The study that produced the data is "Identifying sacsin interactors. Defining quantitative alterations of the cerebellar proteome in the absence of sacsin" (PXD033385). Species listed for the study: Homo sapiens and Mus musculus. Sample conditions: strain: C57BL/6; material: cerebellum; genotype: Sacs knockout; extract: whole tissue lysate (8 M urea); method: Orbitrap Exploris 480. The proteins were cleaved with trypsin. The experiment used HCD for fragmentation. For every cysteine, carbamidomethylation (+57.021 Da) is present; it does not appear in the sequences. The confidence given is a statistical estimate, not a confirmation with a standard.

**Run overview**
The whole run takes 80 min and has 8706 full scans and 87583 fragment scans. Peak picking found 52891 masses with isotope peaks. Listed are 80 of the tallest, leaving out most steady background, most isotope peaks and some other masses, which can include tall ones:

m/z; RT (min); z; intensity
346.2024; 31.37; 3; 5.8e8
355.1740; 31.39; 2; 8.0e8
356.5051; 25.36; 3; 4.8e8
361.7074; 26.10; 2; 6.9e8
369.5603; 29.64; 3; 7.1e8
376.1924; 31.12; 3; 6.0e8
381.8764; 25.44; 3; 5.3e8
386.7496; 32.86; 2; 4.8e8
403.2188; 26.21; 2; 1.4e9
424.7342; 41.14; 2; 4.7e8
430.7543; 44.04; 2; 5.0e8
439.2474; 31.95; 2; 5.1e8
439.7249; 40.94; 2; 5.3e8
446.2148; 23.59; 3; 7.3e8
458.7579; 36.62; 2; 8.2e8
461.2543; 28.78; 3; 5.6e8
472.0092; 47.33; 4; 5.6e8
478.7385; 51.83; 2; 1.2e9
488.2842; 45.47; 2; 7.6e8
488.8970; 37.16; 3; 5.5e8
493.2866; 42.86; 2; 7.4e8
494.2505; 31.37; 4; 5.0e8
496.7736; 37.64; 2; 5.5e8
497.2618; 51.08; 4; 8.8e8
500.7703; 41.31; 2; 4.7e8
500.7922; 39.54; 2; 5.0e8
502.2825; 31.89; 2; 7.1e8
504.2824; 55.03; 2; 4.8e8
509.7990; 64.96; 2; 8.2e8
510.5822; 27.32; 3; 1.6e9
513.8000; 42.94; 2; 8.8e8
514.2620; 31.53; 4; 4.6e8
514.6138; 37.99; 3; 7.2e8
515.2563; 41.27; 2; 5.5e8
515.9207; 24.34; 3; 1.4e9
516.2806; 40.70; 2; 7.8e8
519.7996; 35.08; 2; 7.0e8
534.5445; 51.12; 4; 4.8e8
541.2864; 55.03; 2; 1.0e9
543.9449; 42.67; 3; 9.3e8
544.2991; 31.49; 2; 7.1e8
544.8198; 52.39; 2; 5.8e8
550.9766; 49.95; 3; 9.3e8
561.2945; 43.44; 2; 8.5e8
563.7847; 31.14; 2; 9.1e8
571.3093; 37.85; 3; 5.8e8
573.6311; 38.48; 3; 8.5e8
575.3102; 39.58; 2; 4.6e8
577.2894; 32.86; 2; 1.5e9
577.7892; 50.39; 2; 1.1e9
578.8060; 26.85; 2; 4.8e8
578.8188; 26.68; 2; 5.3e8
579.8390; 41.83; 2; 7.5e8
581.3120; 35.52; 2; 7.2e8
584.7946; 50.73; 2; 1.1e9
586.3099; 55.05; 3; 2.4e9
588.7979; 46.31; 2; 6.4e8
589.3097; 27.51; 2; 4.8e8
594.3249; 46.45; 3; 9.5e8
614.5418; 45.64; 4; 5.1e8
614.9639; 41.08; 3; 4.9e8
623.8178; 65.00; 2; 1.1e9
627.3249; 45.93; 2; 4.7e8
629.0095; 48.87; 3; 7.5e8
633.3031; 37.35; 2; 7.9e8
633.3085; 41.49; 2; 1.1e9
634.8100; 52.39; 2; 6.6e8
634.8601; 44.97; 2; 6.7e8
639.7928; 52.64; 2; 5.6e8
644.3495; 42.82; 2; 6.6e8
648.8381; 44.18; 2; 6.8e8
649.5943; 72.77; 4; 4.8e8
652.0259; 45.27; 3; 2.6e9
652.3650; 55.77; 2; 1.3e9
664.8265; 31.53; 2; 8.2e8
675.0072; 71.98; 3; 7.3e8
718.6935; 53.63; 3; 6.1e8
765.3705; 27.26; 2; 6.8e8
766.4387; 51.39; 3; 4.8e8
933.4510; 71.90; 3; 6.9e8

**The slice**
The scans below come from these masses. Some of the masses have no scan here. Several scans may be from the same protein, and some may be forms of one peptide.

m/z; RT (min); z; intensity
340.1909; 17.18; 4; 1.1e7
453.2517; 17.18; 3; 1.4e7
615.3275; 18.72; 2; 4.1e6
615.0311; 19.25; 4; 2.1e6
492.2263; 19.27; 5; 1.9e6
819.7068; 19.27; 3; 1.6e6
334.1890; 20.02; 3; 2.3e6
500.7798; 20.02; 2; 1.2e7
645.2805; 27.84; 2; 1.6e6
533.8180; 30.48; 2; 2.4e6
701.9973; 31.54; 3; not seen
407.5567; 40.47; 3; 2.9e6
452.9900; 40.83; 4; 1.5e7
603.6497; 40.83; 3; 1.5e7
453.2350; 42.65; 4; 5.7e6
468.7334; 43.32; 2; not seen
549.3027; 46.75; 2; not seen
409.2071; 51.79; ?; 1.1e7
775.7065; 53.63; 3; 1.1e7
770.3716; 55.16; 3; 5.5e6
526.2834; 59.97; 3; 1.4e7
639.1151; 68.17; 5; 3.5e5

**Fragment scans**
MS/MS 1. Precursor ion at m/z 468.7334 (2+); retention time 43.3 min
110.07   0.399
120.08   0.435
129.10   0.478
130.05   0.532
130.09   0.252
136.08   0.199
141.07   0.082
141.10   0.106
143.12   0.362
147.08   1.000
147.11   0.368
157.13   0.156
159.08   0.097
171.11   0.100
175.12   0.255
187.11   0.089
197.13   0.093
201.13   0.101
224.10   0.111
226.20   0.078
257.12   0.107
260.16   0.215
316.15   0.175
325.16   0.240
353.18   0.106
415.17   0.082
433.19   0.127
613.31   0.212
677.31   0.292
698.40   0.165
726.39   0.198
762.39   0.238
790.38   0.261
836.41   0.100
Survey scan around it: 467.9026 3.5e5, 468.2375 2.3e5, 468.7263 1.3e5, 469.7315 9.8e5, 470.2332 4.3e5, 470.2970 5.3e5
Annotation: 147.08 [y1]; 130.05 [y1-NH3]; 120.08 [imm(F)]; 677.31 [b5]; 790.38 [b6]; 762.39 [a6]; 260.16 [y2]; 726.39 [b6-CH4SO]; 433.19 [b3]; 415.17 [b3-H2O]
Interpretation: ERM[Oxidation]PFIQ
Est. probability: 0.85
Runners-up: REM[Oxidation]PFIQ (prob. 0.10)
These differ by one swap of neighbours.

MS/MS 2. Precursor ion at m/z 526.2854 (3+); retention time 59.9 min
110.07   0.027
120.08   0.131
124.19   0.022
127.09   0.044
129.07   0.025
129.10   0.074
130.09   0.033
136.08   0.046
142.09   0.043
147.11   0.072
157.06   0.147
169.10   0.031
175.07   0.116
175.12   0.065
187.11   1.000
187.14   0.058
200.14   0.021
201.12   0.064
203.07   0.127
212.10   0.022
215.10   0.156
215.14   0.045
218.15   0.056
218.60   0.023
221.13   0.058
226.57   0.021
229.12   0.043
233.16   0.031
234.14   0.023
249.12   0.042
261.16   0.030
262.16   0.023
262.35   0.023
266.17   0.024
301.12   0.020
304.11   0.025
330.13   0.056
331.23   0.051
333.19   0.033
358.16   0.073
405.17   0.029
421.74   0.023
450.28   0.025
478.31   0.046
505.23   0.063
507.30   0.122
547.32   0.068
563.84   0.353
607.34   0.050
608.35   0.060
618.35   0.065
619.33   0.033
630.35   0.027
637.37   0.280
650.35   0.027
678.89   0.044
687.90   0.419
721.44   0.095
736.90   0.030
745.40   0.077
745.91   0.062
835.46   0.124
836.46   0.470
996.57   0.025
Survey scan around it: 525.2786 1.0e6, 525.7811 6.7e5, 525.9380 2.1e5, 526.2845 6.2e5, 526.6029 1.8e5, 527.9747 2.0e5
Annotation: 687.90 [y11(2+)]; 563.84 [y9(2+)]; 637.37 [y10(2+)]; 120.08 [imm(F)]; 203.07 [b2]; 507.30 [y8(2+)]; 175.07 [a2]; 745.40 [y12(2+)]; 175.12 [y1]; 678.89 [y11-H2O(2+)]; 304.11 [b3]; 450.28 [y7(2+)]
Interpretation: SDTFINLREVLNR
Est. probability: 0.99
Runners-up: none found
Probable second peptide in the scan: DVDLEFLAK [z=2] - 147.11 [y1]; 215.10 [b2]; 218.15 [y2]; 330.13 [b3]; 331.23 [y3]; 607.34 [y5]; 835.46 [y7]

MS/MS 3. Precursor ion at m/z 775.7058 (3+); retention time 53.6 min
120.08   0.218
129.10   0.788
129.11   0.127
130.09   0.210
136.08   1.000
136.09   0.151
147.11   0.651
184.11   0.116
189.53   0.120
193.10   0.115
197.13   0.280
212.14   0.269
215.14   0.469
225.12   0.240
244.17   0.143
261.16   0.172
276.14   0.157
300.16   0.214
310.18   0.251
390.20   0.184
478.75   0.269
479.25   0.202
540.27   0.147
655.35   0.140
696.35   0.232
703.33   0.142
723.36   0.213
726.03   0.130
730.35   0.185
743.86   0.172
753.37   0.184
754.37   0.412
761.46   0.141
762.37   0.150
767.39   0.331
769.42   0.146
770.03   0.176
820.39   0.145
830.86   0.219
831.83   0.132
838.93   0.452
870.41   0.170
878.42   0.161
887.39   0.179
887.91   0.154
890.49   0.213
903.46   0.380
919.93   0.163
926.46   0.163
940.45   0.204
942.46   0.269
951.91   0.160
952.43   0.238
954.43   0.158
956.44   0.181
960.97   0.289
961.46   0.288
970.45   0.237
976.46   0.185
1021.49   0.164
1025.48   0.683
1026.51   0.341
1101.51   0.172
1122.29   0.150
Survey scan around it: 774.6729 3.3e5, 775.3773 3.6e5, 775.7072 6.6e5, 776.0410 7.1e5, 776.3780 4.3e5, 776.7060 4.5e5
Annotation: 136.08 [imm(Y)]; 129.10 [y1-H2O]; 1025.48 [y16(2+)]; 147.11 [y1]; 838.93 [y13(2+)]; 754.37 [parent-CH4SO(3+)]; 903.46 [y14(2+)]; 960.97 [y15(2+)]; 212.14 [b2-CH4SO]; 310.18 [y2]; 830.86 [b13(2+)]; 130.09 [y1-NH3]; 887.39 [b14(2+)]; 770.03 [parent-NH3(3+)]; 951.91 [b15(2+)]; 276.14 [b2]; 129.11 [imm(R)]
Interpretation: M[Oxidation]KEDEPWRITDNELELYK
Est. probability: 0.99
Runners-up: none found

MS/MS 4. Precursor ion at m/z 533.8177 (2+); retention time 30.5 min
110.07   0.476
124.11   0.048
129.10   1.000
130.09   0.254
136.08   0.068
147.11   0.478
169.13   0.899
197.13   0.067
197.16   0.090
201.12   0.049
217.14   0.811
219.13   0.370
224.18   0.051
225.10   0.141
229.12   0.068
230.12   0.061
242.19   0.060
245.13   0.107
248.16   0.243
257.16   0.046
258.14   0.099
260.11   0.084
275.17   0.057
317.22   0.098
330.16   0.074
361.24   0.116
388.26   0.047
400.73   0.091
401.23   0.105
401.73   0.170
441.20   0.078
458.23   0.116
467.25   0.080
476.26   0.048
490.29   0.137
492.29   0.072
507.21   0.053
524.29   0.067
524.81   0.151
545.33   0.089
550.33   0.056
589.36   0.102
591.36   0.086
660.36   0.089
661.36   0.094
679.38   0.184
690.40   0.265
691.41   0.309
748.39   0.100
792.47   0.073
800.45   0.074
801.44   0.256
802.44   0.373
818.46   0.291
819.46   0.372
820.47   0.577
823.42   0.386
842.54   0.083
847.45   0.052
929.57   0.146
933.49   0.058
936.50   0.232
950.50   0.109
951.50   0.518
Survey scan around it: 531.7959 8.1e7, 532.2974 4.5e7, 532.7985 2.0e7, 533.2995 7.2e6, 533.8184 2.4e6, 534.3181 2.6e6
Annotation: 129.10 [y1-H2O]; 147.11 [y1]; 110.07 [imm(H)]; 219.13 [b4(2+)]; 130.09 [y1-NH3]; 679.38 [b6]; 524.81 [parent-H2O(2+)]; 929.57 [y8]; 225.10 [b2]; 258.14 [y2-NH3]; 661.36 [b6-H2O]; 842.54 [y7]; 792.47 [b7]; 275.17 [y2]; 550.33 [b5]; 388.26 [y3]; 257.16 [y2-H2O]
Interpretation: HSVLLEIQK
Est. probability: 0.99
Runners-up: none found

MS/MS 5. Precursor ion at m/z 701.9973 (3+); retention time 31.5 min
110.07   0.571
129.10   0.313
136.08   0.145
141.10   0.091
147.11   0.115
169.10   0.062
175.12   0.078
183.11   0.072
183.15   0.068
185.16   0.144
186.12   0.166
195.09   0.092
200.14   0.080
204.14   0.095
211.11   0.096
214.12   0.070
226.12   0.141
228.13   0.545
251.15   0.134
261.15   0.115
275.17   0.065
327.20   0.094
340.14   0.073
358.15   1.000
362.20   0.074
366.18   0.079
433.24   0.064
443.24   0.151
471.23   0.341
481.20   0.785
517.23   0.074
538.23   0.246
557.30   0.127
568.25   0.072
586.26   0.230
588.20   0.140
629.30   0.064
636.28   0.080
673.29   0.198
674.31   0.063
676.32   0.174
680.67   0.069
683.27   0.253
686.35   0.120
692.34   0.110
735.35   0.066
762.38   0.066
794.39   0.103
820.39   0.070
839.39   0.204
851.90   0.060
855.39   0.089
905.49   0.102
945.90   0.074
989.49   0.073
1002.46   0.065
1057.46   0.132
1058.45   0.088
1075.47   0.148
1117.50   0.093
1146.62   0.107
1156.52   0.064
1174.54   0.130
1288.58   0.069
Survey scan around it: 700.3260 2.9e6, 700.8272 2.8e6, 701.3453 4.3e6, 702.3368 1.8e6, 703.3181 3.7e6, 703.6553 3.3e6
Annotation: 110.07 [imm(H)]; 676.32 [b13-H2O(2+)]; 794.39 [y15(2+)]; 1117.50 [y11]; 636.28 [y6]; 175.12 [y1]; 517.23 [b5]; 680.67 [parent-CH4SO(3+)]; 735.35 [y7]; 762.38 [y15-CH4SO(2+)]; 851.90 [y16(2+)]
Interpretation: SADKDPM[Oxidation]LLSGTHVMEGSGR
Est. probability: 0.90
Runners-up: none found

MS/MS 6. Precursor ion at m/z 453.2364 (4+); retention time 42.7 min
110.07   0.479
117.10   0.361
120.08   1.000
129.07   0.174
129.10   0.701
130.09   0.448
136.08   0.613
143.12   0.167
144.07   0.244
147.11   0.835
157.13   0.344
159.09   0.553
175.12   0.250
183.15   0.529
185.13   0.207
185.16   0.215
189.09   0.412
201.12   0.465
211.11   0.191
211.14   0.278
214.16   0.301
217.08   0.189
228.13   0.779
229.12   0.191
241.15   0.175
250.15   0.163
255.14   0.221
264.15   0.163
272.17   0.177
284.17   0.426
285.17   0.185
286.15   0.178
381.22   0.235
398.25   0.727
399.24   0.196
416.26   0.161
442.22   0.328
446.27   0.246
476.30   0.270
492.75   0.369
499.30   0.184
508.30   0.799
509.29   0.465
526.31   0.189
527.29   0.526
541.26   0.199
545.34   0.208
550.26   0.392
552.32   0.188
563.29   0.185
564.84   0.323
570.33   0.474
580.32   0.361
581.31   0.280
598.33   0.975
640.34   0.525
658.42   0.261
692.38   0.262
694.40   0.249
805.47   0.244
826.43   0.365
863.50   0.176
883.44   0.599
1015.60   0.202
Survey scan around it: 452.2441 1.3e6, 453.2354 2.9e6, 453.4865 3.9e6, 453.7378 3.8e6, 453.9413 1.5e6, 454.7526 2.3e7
Annotation: 598.33 [b5]; 147.11 [y1]; 398.25 [b3]; 129.10 [y1-H2O]; 883.44 [y7]; 159.09 [imm(W)]; 527.29 [b4]; 640.34 [y5]; 110.07 [imm(H)]; 570.33 [a5]; 130.09 [y1-NH3]; 284.17 [y2]; 189.09 [DT-CO internal]; 550.26 [y9(2+)]; 492.75 [y8(2+)]; 580.32 [b5-H2O]; 157.13 [AL-CO internal]; 442.22 [y7(2+)]; 581.31 [b5-NH3]; 381.22 [b3-NH3]; 255.14 [b4-H2O(2+)]; 185.13 [AL internal]; 541.26 [y9-H2O(2+)]; 217.08 [DT internal]; 285.17 [b2]; 499.30 [a4]; 264.15 [b4(2+)]
Interpretation: QRLQ[Deamidated]ALDTGWNELHK
Est. probability: 0.50
Runners-up: Q[Deamidated]RLQALDTGWNELHK (prob. 0.45)
Same sequence; the site is what is uncertain.

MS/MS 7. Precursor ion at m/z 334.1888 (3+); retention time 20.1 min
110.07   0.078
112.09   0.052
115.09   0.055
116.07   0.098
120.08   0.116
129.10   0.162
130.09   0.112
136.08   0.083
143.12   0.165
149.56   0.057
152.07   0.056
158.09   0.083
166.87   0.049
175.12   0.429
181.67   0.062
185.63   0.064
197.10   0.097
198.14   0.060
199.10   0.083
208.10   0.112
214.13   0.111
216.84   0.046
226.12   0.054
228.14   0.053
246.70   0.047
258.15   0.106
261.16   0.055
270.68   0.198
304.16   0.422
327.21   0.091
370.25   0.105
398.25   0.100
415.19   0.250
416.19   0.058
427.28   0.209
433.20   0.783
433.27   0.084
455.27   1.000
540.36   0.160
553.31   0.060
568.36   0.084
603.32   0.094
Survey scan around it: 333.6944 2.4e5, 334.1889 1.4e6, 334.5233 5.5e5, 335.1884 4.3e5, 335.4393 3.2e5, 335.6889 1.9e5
Annotation: 455.27 [b5]; 433.20 [y3]; 175.12 [y1]; 304.16 [y2]; 415.19 [y3-H2O]; 427.28 [a5]; 540.36 [a6]; 208.10 [y3-H2O(2+)]; 214.13 [b2]; 370.25 [a4]; 398.25 [b4]; 197.10 [b2-NH3]; 327.21 [b3]; 568.36 [b6]; 158.09 [y1-NH3]; 112.09 [imm(R-NH3)]
Interpretation: GRLAGIEER
Est. probability: 0.99
Runners-up: none found

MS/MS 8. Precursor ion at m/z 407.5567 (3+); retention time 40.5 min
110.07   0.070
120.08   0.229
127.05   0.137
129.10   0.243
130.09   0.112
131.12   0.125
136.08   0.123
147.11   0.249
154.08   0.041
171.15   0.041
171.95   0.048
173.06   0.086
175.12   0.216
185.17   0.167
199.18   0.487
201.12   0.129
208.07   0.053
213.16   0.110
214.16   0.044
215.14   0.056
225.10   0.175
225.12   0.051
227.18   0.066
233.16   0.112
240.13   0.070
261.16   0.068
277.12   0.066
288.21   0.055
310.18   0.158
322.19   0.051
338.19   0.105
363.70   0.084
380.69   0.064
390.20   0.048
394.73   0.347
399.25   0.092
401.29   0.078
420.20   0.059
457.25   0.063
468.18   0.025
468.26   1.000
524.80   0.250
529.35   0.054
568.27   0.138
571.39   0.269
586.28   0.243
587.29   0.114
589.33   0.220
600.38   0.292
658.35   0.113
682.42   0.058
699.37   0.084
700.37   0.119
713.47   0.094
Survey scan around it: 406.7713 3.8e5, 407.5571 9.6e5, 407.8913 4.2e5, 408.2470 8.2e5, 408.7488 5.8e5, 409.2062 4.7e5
Annotation: 468.26 [y8(2+)]; 394.73 [y7(2+)]; 524.80 [y9(2+)]; 120.08 [imm(F)]; 175.12 [y1]; 658.35 [y6-NH3]; 338.19 [y6(2+)]; 173.06 [b2]; 420.20 [y4]
Interpretation: GDIFLVRGGMR
Est. probability: 0.99
Runners-up: none found

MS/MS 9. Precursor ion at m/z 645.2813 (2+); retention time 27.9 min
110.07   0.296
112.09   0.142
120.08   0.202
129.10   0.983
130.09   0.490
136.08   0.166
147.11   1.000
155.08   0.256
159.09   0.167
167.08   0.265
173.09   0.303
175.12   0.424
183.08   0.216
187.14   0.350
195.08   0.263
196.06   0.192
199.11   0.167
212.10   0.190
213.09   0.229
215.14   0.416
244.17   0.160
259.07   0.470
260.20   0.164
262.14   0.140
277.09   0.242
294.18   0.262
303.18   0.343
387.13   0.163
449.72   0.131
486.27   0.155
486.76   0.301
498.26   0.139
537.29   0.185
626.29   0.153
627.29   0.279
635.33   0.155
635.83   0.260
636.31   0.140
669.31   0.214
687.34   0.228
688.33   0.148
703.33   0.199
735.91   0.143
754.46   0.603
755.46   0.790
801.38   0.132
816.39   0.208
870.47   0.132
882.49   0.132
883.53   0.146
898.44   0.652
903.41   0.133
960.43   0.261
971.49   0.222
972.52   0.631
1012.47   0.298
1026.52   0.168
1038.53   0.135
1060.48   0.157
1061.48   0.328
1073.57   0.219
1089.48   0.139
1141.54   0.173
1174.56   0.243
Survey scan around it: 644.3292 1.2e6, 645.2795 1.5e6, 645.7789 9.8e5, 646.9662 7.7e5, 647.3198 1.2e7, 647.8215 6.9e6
Annotation: 147.11 [y1]; 129.10 [y1-H2O]; 130.09 [y1-NH3]; 173.09 [a2]; 960.43 [y8]; 183.08 [b2-H2O]; 669.31 [y5]; 120.08 [imm(F)]; 136.08 [imm(Y)]; 1089.48 [y9]; 903.41 [y7]
Interpretation: EAEGSFTEYEK
Est. probability: 0.95
Runners-up: none found

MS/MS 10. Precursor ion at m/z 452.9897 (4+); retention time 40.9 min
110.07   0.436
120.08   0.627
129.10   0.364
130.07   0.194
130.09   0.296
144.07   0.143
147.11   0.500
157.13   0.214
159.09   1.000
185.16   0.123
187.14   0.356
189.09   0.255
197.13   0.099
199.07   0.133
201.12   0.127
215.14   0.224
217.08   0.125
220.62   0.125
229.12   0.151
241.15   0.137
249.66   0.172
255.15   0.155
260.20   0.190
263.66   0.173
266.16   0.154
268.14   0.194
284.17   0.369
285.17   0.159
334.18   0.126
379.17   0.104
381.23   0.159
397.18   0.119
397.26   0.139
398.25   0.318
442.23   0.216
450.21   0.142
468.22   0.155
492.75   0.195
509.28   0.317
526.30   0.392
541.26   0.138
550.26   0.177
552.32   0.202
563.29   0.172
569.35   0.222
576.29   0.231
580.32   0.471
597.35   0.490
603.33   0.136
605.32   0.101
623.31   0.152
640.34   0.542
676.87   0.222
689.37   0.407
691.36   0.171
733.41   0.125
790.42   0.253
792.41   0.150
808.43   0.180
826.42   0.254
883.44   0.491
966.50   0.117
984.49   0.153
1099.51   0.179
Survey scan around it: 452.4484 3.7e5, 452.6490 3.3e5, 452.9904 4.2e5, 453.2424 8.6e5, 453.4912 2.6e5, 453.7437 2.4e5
Annotation: 159.09 [imm(W)]; 640.34 [y5]; 147.11 [y1]; 883.44 [y7]; 597.35 [b5]; 580.32 [b5-NH3]; 110.07 [imm(H)]; 526.30 [b4]; 284.17 [y2]; 129.10 [y1-H2O]; 398.25 [b3]; 509.28 [b4-NH3]; 130.09 [y1-NH3]; 189.09 [DT-CO internal]; 826.42 [y6]; 569.35 [a5]; 442.23 [y7(2+)]; 492.75 [y8(2+)]; 268.14 [b2-NH3]; 808.43 [b7-NH3]; 1099.51 [y9]; 550.26 [y9(2+)]; 263.66 [b4(2+)]; 381.23 [b3-NH3]; 285.17 [b2]; 255.15 [b4-NH3(2+)]; 266.16 [y2-H2O]; 984.49 [y8]; 623.31 [y5-NH3]; 229.12 [LD internal]; 397.26 [y3]; 541.26 [y9-H2O(2+)]; 199.07 [DT-H2O internal]; 201.12 [LD-CO internal]; 217.08 [DT internal]; 966.50 [b9-NH3]
Interpretation: QRLQALDTGWNELHK
Est. probability: 0.99
Runners-up: none found

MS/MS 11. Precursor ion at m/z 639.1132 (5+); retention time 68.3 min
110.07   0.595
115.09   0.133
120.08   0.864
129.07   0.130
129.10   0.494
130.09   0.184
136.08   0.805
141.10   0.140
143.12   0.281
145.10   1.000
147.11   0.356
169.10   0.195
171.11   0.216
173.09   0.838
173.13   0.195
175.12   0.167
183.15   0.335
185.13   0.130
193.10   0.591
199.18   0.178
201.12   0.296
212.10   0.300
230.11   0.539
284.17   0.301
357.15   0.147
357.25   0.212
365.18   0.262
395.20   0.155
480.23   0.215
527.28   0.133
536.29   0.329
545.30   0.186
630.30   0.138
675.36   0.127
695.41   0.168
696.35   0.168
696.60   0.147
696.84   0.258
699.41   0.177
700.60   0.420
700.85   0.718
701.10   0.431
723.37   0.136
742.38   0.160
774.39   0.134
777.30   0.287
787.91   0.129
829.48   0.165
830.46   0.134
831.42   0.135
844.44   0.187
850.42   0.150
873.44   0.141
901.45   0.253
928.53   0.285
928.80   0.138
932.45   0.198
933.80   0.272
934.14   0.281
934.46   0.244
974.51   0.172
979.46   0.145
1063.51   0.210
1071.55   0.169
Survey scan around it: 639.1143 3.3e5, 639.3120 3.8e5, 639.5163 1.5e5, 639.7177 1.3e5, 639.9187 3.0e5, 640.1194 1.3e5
Annotation: 145.10 [a2]; 120.08 [imm(F)]; 173.09 [b2]; 136.08 [imm(Y)]; 110.07 [imm(H)]; 230.11 [b3]; 129.10 [y1-H2O]; 147.11 [y1]; 284.17 [y2]; 212.10 [b3-H2O]; 933.80 [y24(3+)]; 901.45 [y23(3+)]; 932.45 [y16(2+)]; 130.09 [y1-NH3]; 695.41 [y6]; 873.44 [y15-NH3(2+)]; 831.42 [y14(2+)]; 787.91 [y13(2+)]; 675.36 [PNVNIH internal]
Interpretation: TAGYPNVNIHNFTTSWRDGM[Oxidation]AFNALIHK
Est. probability: 0.90
Runners-up: none found

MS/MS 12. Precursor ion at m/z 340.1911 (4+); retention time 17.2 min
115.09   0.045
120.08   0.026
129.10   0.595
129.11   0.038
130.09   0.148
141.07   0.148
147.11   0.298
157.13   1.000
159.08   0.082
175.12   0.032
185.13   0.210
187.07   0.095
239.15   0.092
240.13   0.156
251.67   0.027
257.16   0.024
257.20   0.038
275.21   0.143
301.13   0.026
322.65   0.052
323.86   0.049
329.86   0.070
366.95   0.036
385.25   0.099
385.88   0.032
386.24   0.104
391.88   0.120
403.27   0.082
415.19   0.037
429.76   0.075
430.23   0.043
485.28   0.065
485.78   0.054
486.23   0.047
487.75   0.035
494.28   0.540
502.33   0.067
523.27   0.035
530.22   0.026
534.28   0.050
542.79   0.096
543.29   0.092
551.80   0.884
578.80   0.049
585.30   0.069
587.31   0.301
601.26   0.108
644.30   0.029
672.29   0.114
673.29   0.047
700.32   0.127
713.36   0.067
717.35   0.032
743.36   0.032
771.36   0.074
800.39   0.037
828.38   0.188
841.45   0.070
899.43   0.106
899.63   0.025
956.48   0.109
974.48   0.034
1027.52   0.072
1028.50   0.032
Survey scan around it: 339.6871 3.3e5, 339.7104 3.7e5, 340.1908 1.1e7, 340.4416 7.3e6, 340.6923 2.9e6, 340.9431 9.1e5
Annotation: 157.13 [a2]; 551.80 [y9(2+)]; 129.10 [y1-H2O]; 494.28 [y8(2+)]; 587.31 [y10(2+)]; 147.11 [y1]; 185.13 [b2]; 130.09 [y1-NH3]; 275.21 [y2]; 391.88 [y10(3+)]; 386.24 [y3-NH3]; 385.25 [y3-H2O]; 542.79 [y9-H2O(2+)]; 187.07 [AD internal]; 543.29 [y9-NH3(2+)]; 159.08 [AD-CO internal]; 403.27 [y3]; 429.76 [y7(2+)]; 329.86 [y8(3+)]; 502.33 [y4]; 485.28 [y8-H2O(2+)]; 578.80 [y10-NH3(2+)]; 486.23 [EREA internal]; 129.11 [imm(R)]; 257.20 [y2-H2O]; 415.19 [ERE internal]; 251.67 [y4(2+)]; 530.22 [DERE internal]; 257.16 [QK internal]
Interpretation: ALADEREAVQKK
Est. probability: 0.99
Runners-up: none found

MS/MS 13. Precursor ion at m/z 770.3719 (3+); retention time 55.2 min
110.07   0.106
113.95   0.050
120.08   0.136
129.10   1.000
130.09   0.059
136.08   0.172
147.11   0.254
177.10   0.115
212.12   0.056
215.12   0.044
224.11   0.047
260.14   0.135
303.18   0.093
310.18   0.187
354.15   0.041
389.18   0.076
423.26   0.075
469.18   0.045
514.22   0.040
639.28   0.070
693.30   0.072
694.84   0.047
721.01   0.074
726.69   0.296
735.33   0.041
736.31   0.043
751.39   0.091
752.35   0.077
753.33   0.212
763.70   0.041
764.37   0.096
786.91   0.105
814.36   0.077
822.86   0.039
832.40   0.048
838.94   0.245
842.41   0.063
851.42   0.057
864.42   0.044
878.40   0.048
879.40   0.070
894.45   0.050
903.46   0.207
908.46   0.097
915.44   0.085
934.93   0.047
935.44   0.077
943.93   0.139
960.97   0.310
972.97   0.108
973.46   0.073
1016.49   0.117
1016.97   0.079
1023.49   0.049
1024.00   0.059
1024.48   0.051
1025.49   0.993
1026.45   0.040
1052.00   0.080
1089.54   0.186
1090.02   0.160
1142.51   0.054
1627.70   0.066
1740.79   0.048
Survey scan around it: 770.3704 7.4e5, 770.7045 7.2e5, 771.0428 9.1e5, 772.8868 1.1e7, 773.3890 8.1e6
Relative to scan 3, the neutral mass is about 16.00 Da lighter. Recurring here: scan 3's y1, y2, y13(2+), y14(2+), y15(2+) and y16(2+). Shifted by that mass, divided by the ion's charge: scan 3's b13(2+) to 822.86, b14(2+) to 879.40, b15(2+) to 943.93.
Annotation: 129.10 [y1-H2O]; 1025.49 [y16(2+)]; 960.97 [y15(2+)]; 726.69 [y17(3+)]; 147.11 [y1]; 838.94 [y13(2+)]; 903.46 [y14(2+)]; 310.18 [y2]; 1089.54 [y17(2+)]; 136.08 [imm(Y)]; 943.93 [b15(2+)]; 260.14 [b2]; 1016.49 [y16-H2O(2+)]; 908.46 [y7]; 764.37 [parent-H2O(3+)]; 1016.97 [y16-NH3(2+)]; 814.36 [b13-NH3(2+)]; 389.18 [b3]; 423.26 [y3]; 879.40 [b14(2+)]; 1627.70 [b13-NH3]; 130.09 [y1-NH3]; 1024.48 [y8 isotope]; 894.45 [y14-H2O(2+)]; 1023.49 [y8]; 1740.79 [b14-NH3]; 934.93 [b15-H2O(2+)]; 822.86 [b13(2+)]
Interpretation: MKEDEPWRITDNELELYK
Est. probability: 0.99
Runners-up: none found

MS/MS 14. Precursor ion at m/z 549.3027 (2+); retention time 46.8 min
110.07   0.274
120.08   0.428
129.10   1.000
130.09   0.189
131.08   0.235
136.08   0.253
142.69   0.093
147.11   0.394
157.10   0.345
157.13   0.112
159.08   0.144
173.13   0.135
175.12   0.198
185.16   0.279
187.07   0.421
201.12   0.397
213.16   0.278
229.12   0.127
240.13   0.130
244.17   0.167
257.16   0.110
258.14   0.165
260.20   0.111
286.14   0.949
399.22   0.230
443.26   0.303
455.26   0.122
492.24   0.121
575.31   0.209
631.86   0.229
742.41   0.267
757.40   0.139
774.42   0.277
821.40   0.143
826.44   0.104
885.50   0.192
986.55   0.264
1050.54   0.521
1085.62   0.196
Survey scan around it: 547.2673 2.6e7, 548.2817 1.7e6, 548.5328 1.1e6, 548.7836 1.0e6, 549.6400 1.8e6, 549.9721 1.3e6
Annotation: nothing assigned
Interpretation: no peptide assigned

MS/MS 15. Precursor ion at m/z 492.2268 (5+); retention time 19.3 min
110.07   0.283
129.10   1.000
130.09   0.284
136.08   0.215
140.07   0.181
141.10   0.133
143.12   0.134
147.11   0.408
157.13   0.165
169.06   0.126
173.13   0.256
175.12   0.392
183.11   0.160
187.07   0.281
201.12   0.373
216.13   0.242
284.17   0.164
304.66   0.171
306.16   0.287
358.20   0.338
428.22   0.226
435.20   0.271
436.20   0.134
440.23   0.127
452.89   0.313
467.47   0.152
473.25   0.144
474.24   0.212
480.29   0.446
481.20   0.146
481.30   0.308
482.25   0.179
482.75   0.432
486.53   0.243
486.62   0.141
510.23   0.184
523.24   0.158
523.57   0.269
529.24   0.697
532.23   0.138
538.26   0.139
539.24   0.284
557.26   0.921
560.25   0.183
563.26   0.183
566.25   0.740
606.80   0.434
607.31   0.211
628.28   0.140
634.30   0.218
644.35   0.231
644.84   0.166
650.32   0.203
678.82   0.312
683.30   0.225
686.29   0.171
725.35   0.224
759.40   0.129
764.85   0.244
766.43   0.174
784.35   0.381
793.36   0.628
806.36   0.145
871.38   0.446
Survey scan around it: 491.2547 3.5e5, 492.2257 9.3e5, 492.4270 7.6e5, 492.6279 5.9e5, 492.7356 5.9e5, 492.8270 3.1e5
Annotation: 557.26 [b5-H2O]; 529.24 [y15(3+)]; 793.36 [y15(2+)]; 606.80 [y10(2+)]; 175.12 [y1]; 784.35 [y15-H2O(2+)]; 452.89 [y12(3+)]; 678.82 [y12(2+)]; 306.16 [y2]; 110.07 [imm(H)]; 435.20 [y3]; 764.85 [y14(2+)]; 428.22 [b4-H2O]; 725.35 [b7-H2O]; 634.30 [y5]; 650.32 [y11(2+)]; 510.23 [y14(3+)]; 563.26 [y4]; 806.36 [y7]; 628.28 [y18(3+)]; 538.26 [y9(2+)]
Interpretation: ETSKEPAEGGDGSHRLGDAQEMR
Est. probability: 0.99
Runners-up: none found

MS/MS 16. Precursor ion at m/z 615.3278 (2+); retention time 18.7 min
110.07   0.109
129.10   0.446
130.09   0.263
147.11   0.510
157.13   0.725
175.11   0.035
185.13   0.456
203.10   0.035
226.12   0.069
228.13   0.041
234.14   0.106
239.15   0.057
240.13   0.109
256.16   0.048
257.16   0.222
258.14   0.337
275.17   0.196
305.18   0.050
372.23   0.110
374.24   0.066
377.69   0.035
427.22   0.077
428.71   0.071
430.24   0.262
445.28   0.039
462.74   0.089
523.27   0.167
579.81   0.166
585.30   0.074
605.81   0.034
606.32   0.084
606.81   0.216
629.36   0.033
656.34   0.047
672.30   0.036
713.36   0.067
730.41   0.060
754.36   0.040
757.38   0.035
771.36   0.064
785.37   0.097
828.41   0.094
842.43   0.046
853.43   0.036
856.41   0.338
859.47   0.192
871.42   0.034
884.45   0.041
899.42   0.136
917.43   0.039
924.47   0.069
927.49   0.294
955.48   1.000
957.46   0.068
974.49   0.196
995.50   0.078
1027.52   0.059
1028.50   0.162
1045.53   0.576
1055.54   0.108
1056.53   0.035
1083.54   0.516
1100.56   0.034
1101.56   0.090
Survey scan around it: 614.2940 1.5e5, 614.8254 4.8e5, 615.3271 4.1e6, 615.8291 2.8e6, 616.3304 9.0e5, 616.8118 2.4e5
Compared with scan 12, this peptide measures about 128.09 Da lighter. The peaks in common include that scan's b2 and y1. Moved by the same mass, divided by the ion's charge: scan 12's y3 to 275.17 (y2 here), y4 to 374.24 (y3 here), y8(2+) to 430.24 (y7(2+) here), y10(2+) to 523.27 (y9(2+) here).
Annotation: 955.48 [b9]; 157.13 [a2]; 1045.53 [y9]; 1083.54 [b10]; 147.11 [y1]; 185.13 [b2]; 129.10 [y1-H2O]; 856.41 [b8]; 258.14 [y2-NH3]; 927.49 [a9]; 130.09 [y1-NH3]; 430.24 [y7(2+)]; 257.16 [y2-H2O]; 606.81 [parent-NH3(2+)]; 974.49 [y8]; 275.17 [y2]; 859.47 [y7]; 523.27 [y9(2+)]; 579.81 [y10(2+)]; 1028.50 [y9-NH3]; 1055.54 [a10]; 785.37 [b7]; 606.32 [parent-H2O(2+)]; 428.71 [b8(2+)]; 957.46 [y8-NH3]; 374.24 [y3]; 1027.52 [y9-H2O]; 256.16 [b3]; 656.34 [b6]; 842.43 [y7-NH3]; 228.13 [VQ internal]; 445.28 [y4]; 757.38 [a7]
Interpretation: ALADEREAVQK
Est. probability: 0.99
Runners-up: none found
Probable second peptide in the scan: HRISMEVAASK [z=2] - 234.14 [y2]; 305.18 [y3]; 754.36 [b6]; 853.43 [b7]; 924.47 [b8]; 995.50 [b9]

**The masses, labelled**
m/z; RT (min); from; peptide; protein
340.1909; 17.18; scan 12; ALADEREAVQKK; Sptbn1 (or a close relative)
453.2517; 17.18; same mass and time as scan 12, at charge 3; ALADEREAVQKK; Sptbn1 (or a close relative)
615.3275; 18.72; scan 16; ALADEREAVQK; Sptbn1 (or a close relative)
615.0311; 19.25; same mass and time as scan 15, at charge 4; ETSKEPAEGGDGSHRLGDAQEMR; Vat1l
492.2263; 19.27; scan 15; ETSKEPAEGGDGSHRLGDAQEMR; Vat1l
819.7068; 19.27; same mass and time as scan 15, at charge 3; ETSKEPAEGGDGSHRLGDAQEMR; Vat1l
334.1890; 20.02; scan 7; GRLAGIEER; Sptbn1
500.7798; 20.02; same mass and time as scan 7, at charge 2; GRLAGIEER; Sptbn1
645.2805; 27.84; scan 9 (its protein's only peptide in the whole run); EAEGSFTEYEK; Nasp (rests on one peptide)
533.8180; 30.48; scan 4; HSVLLEIQK; Psat1
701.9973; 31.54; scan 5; SADKDPM[Oxidation]LLSGTHVMEGSGR; Atp2b3
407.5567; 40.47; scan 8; GDIFLVRGGMR; Vcp
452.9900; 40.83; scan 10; QRLQALDTGWNELHK; Sptbn1
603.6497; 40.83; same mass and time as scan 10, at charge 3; QRLQALDTGWNELHK; Sptbn1
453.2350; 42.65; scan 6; QRLQ[Deamidated]ALDTGWNELHK (site uncertain); Sptbn1
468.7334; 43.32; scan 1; ERM[Oxidation]PFIQ; Vat1l
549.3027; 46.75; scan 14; no label; -
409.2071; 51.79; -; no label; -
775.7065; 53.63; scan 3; M[Oxidation]KEDEPWRITDNELELYK; Slc12a2
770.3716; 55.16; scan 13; MKEDEPWRITDNELELYK; Slc12a2
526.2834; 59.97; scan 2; SDTFINLREVLNR; Capn2
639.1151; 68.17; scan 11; TAGYPNVNIHNFTTSWRDGM[Oxidation]AFNALIHK; Sptbn1

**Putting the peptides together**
- Scans 1 and 15: 2 peptides of Synaptic vesicle membrane protein VAT-1 homolog-like (Vat1l, Q80TB8). These scans cover residues 19-41 and 411-417 of its 417 residues.
- Scans 6, 7, 10, 11, 12 and 16: 5 peptides of Spectrin beta chain, non-erythrocytic 1 (Sptbn1, Q62261). These scans cover residues 47-58, 187-214, 822-830 and 1142-1156 of its 2363 residues. 2 of the peptides could also come from a close relative.